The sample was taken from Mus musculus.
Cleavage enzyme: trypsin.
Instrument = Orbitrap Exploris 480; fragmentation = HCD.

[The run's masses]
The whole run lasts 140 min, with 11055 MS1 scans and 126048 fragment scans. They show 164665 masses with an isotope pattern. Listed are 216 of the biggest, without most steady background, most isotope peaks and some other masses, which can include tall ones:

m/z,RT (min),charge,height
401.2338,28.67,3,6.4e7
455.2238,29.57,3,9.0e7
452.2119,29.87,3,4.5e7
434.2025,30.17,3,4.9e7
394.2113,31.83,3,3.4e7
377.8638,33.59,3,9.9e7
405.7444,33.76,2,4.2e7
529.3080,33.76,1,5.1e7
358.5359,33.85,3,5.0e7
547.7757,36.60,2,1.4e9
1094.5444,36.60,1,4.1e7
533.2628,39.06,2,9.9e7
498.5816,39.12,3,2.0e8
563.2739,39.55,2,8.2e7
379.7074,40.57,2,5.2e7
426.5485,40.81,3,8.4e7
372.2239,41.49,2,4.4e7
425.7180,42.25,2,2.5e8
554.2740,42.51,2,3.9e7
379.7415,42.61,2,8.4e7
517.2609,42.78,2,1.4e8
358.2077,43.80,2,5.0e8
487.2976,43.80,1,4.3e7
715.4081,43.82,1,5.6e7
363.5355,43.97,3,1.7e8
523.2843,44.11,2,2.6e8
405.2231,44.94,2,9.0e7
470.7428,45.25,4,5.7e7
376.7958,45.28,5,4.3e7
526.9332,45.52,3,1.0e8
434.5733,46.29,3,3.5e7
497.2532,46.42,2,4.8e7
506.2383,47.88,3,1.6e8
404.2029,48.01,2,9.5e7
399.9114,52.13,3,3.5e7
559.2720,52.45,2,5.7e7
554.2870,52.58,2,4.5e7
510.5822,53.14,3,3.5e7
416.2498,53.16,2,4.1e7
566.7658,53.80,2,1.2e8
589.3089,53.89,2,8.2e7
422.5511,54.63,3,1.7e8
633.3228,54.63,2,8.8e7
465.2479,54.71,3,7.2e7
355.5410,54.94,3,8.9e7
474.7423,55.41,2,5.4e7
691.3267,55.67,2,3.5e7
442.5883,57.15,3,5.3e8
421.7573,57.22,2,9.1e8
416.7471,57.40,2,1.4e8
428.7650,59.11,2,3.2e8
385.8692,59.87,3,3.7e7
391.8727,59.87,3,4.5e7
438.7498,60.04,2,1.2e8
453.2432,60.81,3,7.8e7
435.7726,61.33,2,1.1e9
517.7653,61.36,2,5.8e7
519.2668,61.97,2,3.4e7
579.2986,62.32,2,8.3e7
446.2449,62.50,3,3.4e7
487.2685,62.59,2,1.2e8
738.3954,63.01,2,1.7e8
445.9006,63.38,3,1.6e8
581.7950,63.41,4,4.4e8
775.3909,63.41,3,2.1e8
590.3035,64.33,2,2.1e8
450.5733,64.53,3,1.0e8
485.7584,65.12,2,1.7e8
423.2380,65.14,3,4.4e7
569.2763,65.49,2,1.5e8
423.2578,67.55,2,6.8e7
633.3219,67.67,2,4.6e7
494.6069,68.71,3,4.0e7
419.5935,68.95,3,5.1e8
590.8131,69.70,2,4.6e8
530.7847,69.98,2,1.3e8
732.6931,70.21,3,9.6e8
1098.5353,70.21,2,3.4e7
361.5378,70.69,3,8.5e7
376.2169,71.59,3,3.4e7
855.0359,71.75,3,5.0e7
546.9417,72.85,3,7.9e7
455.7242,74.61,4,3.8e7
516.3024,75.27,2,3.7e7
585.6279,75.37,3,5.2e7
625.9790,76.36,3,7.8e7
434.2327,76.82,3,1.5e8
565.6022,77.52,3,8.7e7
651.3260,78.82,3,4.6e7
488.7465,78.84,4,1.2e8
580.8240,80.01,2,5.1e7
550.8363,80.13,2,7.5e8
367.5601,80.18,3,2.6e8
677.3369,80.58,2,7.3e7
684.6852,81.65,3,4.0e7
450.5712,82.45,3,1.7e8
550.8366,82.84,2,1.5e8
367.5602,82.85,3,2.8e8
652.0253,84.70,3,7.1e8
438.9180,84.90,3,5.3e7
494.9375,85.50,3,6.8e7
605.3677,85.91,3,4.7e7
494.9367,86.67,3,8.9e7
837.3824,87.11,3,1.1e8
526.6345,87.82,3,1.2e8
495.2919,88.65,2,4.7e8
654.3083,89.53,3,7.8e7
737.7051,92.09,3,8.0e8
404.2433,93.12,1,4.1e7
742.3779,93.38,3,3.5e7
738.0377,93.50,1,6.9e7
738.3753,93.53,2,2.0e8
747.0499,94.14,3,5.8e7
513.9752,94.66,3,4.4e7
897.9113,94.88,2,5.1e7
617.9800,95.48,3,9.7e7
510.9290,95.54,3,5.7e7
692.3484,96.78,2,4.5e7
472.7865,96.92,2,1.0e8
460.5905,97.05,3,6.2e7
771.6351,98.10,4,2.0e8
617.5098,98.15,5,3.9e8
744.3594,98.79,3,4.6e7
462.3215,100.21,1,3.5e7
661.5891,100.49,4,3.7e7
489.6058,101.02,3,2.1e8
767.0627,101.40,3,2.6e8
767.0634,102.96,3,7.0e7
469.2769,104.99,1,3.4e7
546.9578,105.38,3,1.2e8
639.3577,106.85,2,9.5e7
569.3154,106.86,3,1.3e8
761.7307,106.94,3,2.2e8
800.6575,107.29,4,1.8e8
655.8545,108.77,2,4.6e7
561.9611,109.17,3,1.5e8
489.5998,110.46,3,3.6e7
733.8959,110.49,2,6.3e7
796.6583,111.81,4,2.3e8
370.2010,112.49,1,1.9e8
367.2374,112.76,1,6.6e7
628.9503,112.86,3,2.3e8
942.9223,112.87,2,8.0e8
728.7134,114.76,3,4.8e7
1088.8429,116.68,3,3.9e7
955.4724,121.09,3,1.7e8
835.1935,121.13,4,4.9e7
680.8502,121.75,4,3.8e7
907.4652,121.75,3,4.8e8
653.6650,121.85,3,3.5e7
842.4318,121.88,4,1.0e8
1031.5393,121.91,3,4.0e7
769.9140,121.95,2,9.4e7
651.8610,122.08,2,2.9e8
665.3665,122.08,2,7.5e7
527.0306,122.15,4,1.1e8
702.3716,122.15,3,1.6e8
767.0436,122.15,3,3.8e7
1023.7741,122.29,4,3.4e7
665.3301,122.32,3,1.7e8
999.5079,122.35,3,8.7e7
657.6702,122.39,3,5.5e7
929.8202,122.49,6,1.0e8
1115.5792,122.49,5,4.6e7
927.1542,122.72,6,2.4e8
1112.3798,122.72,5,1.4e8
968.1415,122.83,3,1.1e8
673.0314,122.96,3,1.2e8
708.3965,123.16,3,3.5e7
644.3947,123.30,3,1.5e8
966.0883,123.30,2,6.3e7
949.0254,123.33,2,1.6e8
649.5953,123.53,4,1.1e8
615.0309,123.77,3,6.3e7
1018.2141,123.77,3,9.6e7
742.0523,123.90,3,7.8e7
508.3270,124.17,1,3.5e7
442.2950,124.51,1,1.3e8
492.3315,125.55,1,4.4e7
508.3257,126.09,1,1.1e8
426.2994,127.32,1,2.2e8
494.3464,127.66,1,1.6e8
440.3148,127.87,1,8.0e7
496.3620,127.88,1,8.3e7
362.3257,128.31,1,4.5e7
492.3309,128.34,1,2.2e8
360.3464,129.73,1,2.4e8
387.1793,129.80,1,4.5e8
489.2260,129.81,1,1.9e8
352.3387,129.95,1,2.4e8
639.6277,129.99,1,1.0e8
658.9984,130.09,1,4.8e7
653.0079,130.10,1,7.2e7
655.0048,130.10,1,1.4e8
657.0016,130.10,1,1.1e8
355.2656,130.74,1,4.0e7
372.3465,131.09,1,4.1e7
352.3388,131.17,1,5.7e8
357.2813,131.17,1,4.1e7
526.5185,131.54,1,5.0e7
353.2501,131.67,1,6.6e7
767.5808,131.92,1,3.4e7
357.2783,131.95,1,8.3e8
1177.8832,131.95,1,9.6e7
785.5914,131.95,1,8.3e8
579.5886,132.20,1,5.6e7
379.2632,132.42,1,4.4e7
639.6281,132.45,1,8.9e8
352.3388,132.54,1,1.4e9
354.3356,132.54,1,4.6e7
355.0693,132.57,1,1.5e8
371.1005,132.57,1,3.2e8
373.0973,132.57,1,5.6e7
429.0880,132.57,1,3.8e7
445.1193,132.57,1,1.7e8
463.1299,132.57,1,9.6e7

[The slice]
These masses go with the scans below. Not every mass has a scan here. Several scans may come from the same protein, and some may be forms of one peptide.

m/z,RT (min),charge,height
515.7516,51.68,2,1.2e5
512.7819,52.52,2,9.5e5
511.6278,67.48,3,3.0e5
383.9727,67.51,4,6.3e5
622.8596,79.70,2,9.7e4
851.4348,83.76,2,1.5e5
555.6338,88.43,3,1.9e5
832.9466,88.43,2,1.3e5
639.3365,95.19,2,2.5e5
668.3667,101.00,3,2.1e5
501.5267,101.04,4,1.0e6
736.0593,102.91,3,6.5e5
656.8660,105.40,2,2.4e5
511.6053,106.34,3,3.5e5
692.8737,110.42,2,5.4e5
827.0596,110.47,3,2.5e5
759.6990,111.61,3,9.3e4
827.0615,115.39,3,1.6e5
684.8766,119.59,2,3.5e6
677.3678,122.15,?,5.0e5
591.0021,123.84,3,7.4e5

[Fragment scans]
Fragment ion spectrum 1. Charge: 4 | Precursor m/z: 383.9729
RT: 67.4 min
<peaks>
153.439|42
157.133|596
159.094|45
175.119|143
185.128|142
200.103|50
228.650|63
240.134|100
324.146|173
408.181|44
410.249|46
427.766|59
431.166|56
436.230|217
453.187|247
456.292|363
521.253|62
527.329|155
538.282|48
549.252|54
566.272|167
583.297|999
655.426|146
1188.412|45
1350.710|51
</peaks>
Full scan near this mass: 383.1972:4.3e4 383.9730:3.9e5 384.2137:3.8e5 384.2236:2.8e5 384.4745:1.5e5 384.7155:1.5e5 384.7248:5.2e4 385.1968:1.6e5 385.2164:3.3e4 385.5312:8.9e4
Assignments: {"175.119": "y1 +R", "456.292": "y4 +PAL", "228.650": "y4^2", "527.329": "y5 +A", "655.426": "y6 +K", "427.766": "y8^2 +AQ", "324.146": "b2 +WH", "453.187": "b3 +E", "566.272": "b4 +L", "240.134": "internal APA", "159.094": "W immonium"}
Peptide call: WHELLAQKAPALR
Confidence: confident
Protein: Acid ceramidase (Asah1, Q9WV54)

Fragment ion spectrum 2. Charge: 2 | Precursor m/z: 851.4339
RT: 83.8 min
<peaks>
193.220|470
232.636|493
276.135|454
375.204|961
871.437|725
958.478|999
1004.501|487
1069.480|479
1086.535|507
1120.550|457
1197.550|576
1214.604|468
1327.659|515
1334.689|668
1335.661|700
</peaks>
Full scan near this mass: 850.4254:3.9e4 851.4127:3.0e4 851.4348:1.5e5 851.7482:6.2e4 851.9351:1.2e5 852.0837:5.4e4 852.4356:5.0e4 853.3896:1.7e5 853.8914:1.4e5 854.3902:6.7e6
Assignments: {"871.437": "y7", "958.478": "y8 +S", "1086.535": "y9 +Q", "1214.604": "y10 +Q", "1327.659": "y11 +L", "375.204": "b3 +VFQ", "1069.480": "y9-17", "1197.550": "y10-17", "276.135": "internal FQ"}
Peptide call: VFQLQQSGQQYTFK
Confidence: fairly confident
Protein: FYVE, RhoGEF and PH domain-containing protein 2 (Fgd2, Q8BY35)

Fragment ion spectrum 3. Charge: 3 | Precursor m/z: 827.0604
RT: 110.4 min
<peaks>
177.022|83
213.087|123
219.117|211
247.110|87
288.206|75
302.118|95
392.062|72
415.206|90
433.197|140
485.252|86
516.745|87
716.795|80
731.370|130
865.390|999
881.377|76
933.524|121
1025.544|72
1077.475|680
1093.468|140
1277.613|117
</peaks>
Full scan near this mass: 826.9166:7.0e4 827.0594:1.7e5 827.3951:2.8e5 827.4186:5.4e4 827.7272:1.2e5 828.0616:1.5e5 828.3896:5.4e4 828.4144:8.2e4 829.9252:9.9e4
Assignments: {"865.390": "y7", "433.197": "y7^2", "1077.475": "y9 +PD", "247.110": "b2 +M[Oxidation]V", "731.370": "b6", "516.745": "b9^2 +PGM[Oxidation]", "219.117": "a2", "213.087": "internal PD", "302.118": "internal PGM[Oxidation]"}
Peptide call: M[Oxidation]VDQKLPGM[Oxidation]IGSLPDPFGEEMR
Confidence: tentative
Protein: Acid ceramidase (Asah1, Q9WV54), if the peptide is right

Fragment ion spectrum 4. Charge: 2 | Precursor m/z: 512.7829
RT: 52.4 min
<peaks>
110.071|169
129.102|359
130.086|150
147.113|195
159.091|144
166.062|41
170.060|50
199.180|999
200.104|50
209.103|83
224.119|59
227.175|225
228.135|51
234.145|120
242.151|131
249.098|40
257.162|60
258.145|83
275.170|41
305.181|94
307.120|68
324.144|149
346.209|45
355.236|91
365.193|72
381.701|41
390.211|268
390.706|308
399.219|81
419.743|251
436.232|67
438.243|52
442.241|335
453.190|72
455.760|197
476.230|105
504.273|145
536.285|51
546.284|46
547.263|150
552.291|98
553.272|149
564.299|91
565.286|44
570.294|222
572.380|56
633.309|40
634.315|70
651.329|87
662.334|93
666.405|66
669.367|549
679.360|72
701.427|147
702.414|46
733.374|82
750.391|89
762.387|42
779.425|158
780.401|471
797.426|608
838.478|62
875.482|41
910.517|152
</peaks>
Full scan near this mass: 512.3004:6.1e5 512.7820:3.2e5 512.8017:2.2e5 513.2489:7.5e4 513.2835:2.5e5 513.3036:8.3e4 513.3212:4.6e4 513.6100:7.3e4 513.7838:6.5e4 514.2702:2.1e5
Against scan 1, the neutral mass is about 508.31 Da lighter. The peaks in common include scan 1's b2 and b3. Shifted by that mass: scan 1's y6 to 147.113 (y1 here).
Assignments: {"147.113": "y1 +K", "275.170": "y2 +Q", "346.209": "y3 +A", "572.380": "y5 +LL", "701.427": "y6 +E", "838.478": "y7 +H", "419.743": "y7^2", "324.144": "b2 +WH", "453.190": "b3 +E", "679.360": "b5 +LL", "750.391": "b6 +A", "129.102": "y1-18", "130.086": "y1-17", "257.162": "y2-18", "258.145": "y2-17", "504.273": "precursor-17^2", "110.071": "H immonium", "159.091": "W immonium"}
Peptide call: WHELLAQK
Confidence: confident
Protein: Acid ceramidase (Asah1, Q9WV54)

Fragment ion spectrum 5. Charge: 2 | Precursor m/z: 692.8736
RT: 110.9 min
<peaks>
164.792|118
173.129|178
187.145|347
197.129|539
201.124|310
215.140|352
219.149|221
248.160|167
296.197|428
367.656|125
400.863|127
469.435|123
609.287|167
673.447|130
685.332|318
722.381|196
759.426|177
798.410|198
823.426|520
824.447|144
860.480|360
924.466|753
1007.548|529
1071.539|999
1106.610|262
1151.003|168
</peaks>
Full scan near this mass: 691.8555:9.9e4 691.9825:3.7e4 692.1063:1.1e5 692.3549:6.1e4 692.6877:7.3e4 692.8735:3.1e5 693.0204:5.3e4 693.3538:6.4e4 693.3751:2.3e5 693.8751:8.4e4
Assignments: {"248.160": "y2 +TK", "609.287": "y5 +M[Oxidation]DV", "722.381": "y6 +L", "823.426": "y7 +T", "924.466": "y8 +T", "1071.539": "y9 +F", "215.140": "b2 +LT", "759.426": "y7-64", "1106.610": "y10-64", "197.129": "b2-18", "296.197": "b3-18", "187.145": "a2", "173.129": "internal TV-28", "201.124": "internal TV"}
Peptide call: LTVFTTLM[Oxidation]DVTK
Confidence: confident
Protein: Acid ceramidase (Asah1, Q9WV54)

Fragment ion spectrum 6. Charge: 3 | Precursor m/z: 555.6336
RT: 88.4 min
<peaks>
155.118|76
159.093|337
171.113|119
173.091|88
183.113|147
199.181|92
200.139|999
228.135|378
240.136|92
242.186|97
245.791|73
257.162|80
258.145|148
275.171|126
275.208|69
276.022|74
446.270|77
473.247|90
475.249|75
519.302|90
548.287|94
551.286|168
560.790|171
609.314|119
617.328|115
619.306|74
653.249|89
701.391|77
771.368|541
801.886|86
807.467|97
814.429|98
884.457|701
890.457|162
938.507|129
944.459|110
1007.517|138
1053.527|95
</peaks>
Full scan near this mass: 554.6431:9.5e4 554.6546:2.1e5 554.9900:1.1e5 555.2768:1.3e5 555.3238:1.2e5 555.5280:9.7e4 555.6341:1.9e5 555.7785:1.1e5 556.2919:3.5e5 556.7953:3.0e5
Assignments: {"275.171": "y2 +QK", "617.328": "y5 +QDV", "890.457": "y8 +SSV", "1053.527": "y9 +Y", "171.113": "b2 +VA", "228.135": "b3 +G", "257.162": "y2-18", "258.145": "y2-17", "200.139": "a3"}
Peptide call: VAGISLAYSSVQDVQK
Confidence: fairly confident
Protein: ADP-ribosylhydrolase ARH3 (Adprs, Q8CG72)

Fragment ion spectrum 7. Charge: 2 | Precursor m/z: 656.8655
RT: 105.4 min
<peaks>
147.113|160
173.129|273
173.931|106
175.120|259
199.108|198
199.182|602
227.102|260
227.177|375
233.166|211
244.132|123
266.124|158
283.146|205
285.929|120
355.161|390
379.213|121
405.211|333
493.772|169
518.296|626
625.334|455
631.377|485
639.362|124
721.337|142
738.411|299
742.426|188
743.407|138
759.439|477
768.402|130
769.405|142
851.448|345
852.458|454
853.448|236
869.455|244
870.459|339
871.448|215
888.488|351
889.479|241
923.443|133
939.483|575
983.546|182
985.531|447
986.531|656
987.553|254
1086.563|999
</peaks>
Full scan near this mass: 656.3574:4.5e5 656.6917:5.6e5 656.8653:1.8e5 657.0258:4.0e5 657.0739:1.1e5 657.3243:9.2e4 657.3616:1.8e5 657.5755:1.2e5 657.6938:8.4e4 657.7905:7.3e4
Assignments: {"175.120": "y1 +R", "625.334": "y5", "738.411": "y6 +I", "852.458": "y7 +N", "939.483": "y8 +S", "1086.563": "y9 +F", "227.177": "b2 +LI", "199.182": "a2"}
Peptide call: LIFSNISSIYR
Confidence: confident
Protein: FYVE, RhoGEF and PH domain-containing protein 2 (Fgd2, Q8BY35)

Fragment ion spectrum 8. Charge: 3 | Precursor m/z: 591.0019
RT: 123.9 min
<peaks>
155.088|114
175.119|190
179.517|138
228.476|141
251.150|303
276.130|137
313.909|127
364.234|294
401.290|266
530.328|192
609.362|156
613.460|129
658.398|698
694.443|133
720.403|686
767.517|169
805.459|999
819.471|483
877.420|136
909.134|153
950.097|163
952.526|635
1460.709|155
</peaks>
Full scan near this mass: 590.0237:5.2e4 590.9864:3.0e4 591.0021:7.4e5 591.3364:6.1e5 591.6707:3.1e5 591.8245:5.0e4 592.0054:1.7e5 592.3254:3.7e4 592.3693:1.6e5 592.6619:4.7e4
Assignments: {"175.119": "y1 +R", "401.290": "y3 +LL", "530.328": "y4 +E", "805.459": "y6 +FQ", "952.526": "y7 +F", "251.150": "b2 +LH", "364.234": "b3 +L", "720.403": "b6 +LDQ", "819.471": "b7 +V"}
Peptide call: LHLLDQVFFQELLR
Confidence: confident
Protein: FYVE, RhoGEF and PH domain-containing protein 2 (Fgd2, Q8BY35)

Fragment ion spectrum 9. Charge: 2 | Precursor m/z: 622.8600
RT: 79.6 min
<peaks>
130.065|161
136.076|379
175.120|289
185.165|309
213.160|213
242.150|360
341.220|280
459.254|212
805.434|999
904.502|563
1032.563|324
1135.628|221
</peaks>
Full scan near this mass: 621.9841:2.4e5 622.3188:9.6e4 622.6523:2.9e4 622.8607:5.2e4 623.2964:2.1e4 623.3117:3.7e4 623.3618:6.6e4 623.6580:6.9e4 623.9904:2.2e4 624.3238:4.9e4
Assignments: {"175.120": "y1 +R", "805.434": "y7", "904.502": "y8 +V", "1032.563": "y9 +Q", "213.160": "b2 +VL", "341.220": "b3 +Q", "185.165": "a2", "242.150": "internal LQ"}
Peptide call: VLQVGAQFQVR
Confidence: fairly confident
Protein: FYVE, RhoGEF and PH domain-containing protein 2 (Fgd2, Q8BY35)

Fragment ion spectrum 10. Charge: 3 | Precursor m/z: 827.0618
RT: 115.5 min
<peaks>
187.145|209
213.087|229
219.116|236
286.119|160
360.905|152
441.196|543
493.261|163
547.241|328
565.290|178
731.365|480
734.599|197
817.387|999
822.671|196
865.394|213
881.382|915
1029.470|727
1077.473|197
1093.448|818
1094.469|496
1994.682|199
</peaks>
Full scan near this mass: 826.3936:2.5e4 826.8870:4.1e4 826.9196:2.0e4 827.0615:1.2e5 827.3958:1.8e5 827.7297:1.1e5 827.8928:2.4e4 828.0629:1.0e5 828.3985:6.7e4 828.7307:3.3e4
Assignments: {"881.382": "y7", "441.196": "y7^2", "1093.448": "y9 +PD", "547.241": "y9^2", "731.365": "b6", "565.290": "b10^2", "1029.470": "y9-64", "817.387": "y15-18^2", "219.116": "a2", "213.087": "internal PD"}
Peptide call: M[Oxidation]VDQKLPGMIGSLPDPFGEEM[Oxidation]R
Confidence: tentative
Next best: MVDQKLPGM[Oxidation]IGSLPDPFGEEM[Oxidation]R - doubtful
Positional isomers that this scan does not fully resolve.
Protein: Acid ceramidase (Asah1, Q9WV54), if the peptide is right

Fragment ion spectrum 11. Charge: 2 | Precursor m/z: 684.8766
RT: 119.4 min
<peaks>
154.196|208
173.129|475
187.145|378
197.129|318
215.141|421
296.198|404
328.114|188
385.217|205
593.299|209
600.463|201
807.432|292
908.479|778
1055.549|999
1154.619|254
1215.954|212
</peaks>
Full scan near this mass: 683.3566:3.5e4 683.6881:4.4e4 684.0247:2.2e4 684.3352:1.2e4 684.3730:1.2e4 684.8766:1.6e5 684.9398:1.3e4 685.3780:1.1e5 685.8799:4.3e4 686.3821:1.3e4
Compared with scan 5, the neutral mass is about 15.99 Da lighter. The peaks in common include that scan's b2. Shifted by that mass: scan 5's y5 to 593.299, y7 to 807.432, y8 to 908.479, y9 to 1055.549.
Assignments: {"593.299": "y5", "807.432": "y7 +TL", "908.479": "y8 +T", "1055.549": "y9 +F", "1154.619": "y10 +V", "215.141": "b2 +LT", "197.129": "b2-18", "296.198": "b3-18", "187.145": "a2"}
Peptide call: LTVFTTLMDVTK
Confidence: fairly confident
Protein: Acid ceramidase (Asah1, Q9WV54)

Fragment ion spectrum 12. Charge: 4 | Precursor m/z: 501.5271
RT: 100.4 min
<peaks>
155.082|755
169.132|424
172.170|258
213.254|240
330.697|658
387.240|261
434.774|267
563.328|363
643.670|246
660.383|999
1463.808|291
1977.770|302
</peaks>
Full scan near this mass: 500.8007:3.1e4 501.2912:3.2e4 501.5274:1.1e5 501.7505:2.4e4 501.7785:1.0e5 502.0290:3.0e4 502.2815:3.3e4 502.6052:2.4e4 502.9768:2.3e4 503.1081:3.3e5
Assignments: {"563.328": "y4", "660.383": "y5 +P", "330.697": "y5^2", "387.240": "y6^2 +L", "155.082": "b2 +GP"}
Peptide call: GPVPWHTINLDLPPYKR
Confidence: fairly confident
Protein: Acid ceramidase (Asah1, Q9WV54)

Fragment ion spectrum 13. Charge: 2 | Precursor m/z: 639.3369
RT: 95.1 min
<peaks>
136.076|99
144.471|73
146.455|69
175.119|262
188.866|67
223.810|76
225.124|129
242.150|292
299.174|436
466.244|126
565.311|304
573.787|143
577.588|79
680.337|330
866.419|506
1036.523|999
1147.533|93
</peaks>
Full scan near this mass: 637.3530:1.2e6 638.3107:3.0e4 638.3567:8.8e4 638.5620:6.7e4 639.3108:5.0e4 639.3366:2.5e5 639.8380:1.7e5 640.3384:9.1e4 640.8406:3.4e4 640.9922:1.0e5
Assignments: {"175.119": "y1 +R", "466.244": "y3 +YQ", "565.311": "y4 +V", "680.337": "y5 +D", "866.419": "y6 +W", "1036.523": "y8 +GL", "242.150": "b2 +LQ", "299.174": "b3 +G", "573.787": "y9-18^2", "225.124": "b2-17", "136.076": "Y immonium"}
Peptide call: LQGLWDVYQR
Confidence: confident
Protein: FYVE, RhoGEF and PH domain-containing protein 2 (Fgd2, Q8BY35)

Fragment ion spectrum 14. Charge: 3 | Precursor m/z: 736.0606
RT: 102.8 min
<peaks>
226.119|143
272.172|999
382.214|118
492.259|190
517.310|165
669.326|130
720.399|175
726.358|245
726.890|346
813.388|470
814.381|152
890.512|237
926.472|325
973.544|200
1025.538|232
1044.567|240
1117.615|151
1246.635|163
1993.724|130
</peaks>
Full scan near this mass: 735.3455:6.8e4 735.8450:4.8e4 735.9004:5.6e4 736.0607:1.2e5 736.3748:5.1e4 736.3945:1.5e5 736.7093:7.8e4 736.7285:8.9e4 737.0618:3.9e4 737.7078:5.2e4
Assignments: {"272.172": "y2 +PR", "669.326": "y6", "726.358": "y7 +G", "813.388": "y8 +S", "926.472": "y9 +I", "1025.538": "y10 +V", "720.399": "b7", "890.512": "b9 +LG", "492.259": "b5-18", "226.119": "internal PQ"}
Peptide call: AHTSIPLLGYQVISGPQGDPR
Confidence: fairly confident
Protein: FYVE, RhoGEF and PH domain-containing protein 2 (Fgd2, Q8BY35)

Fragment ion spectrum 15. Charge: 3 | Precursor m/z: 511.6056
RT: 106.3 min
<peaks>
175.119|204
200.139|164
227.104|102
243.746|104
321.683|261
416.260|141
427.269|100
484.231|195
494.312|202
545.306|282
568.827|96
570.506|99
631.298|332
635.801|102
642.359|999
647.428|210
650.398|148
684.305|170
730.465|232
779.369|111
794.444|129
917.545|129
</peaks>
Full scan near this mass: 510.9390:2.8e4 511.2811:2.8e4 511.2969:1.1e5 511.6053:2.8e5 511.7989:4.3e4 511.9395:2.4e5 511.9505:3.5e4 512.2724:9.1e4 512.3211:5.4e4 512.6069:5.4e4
Assignments: {"175.119": "y1 +R", "416.260": "y3 +LQ", "545.306": "y4 +E", "642.359": "y5 +P", "321.683": "y5^2", "484.231": "b4", "631.298": "b5 +F", "227.104": "internal PE"}
Peptide call: FHAQFFLPELQR
Confidence: confident
Protein: FYVE, RhoGEF and PH domain-containing protein 2 (Fgd2, Q8BY35)

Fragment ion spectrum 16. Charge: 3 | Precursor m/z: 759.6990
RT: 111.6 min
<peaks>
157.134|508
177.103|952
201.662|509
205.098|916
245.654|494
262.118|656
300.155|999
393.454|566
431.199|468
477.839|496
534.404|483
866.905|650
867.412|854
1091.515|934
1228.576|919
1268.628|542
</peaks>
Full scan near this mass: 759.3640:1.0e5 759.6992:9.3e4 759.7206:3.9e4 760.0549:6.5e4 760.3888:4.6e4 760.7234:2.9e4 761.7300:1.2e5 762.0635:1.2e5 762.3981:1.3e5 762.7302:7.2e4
Assignments: {"1091.515": "y10", "1228.576": "y11 +H", "866.905": "y16^2", "300.155": "b3 +ALD", "431.199": "b4 +M", "157.134": "a2", "867.412": "y16^2 iso1"}
Peptide call: ALDMIFSAAQHSNAAIAEMER via the M+1 peak
Confidence: fairly confident
Protein: FYVE, RhoGEF and PH domain-containing protein 2 (Fgd2, Q8BY35)

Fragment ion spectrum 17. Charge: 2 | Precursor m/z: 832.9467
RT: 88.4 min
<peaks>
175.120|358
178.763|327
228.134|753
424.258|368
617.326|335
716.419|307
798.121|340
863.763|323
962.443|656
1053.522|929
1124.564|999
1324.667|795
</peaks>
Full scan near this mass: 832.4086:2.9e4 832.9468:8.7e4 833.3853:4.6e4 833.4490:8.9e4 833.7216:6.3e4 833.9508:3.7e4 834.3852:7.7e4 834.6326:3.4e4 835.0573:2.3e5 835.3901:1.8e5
The same neutral mass as scan 6, in a different charge state and at about the same time. The peaks in common include that scan's b3, y5 and y9.
Assignments: {"617.326": "y5", "1053.522": "y9", "1124.564": "y10 +A", "1324.667": "y12 +SL", "228.134": "b3 +VAG"}
Peptide call: VAGISLAYSSVQDVQK
Confidence: fairly confident
Protein: ADP-ribosylhydrolase ARH3 (Adprs, Q8CG72)

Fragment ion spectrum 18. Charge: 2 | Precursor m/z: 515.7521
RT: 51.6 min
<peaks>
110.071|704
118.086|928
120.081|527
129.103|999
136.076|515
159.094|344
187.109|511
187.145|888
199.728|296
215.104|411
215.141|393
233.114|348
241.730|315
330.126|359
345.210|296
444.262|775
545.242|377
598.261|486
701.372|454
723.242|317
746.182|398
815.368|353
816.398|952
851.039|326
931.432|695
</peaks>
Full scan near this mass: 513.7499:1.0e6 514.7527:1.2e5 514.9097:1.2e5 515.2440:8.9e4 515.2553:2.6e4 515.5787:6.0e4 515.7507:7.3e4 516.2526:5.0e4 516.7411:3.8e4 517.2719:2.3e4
Assignments: {"444.262": "y4", "701.372": "y6 +WA", "816.398": "y7 +D", "931.432": "y8 +D", "215.104": "b2 +VD", "330.126": "b3 +D", "187.109": "a2", "159.094": "W immonium"}
Peptide call: VDDWAATPR
Confidence: confident
Protein: FYVE, RhoGEF and PH domain-containing protein 2 (Fgd2, Q8BY35)

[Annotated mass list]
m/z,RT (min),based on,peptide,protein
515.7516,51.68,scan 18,VDDWAATPR,Fgd2
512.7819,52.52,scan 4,WHELLAQK,Asah1
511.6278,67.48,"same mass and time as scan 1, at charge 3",WHELLAQKAPALR,Asah1
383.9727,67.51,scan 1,WHELLAQKAPALR,Asah1
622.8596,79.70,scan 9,VLQVGAQFQVR,Fgd2
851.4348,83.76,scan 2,VFQLQQSGQQYTFK,Fgd2
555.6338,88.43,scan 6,VAGISLAYSSVQDVQK,Adprs
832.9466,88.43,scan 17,VAGISLAYSSVQDVQK,Adprs
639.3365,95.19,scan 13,LQGLWDVYQR,Fgd2
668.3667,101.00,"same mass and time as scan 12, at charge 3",GPVPWHTINLDLPPYKR,Asah1
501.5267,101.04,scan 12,GPVPWHTINLDLPPYKR,Asah1
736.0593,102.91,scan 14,AHTSIPLLGYQVISGPQGDPR,Fgd2
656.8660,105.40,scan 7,LIFSNISSIYR,Fgd2
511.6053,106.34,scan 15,FHAQFFLPELQR,Fgd2
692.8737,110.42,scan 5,LTVFTTLM[Oxidation]DVTK,Asah1
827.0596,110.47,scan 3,M[Oxidation]VDQKLPGM[Oxidation]IGSLPDPFGEEMR (uncertain),"Asah1, if the peptide is right"
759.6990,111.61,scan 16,ALDMIFSAAQHSNAAIAEMER via the M+1 peak,Fgd2
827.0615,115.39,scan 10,M[Oxidation]VDQKLPGMIGSLPDPFGEEM[Oxidation]R (uncertain),"Asah1, if the peptide is right"
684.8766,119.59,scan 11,LTVFTTLMDVTK,Asah1
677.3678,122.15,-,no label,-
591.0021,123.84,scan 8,LHLLDQVFFQELLR,Fgd2

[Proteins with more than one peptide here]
- Scans 1, 4, 5, 11 and 12: 4 peptides of Acid ceramidase (Asah1, Q9WV54). These scans cover residues 44-73 and 366-377 of its 394 residues. Scans 3 and 10 may belong here too.
- Scans 2, 7, 8, 9, 13, 14, 15, 16 and 18: 9 peptides of FYVE, RhoGEF and PH domain-containing protein 2 (Fgd2, Q8BY35). These scans cover residues 121-134, 149-171, 173-181, 276-306, 355-365 and 588-622 of its 655 residues.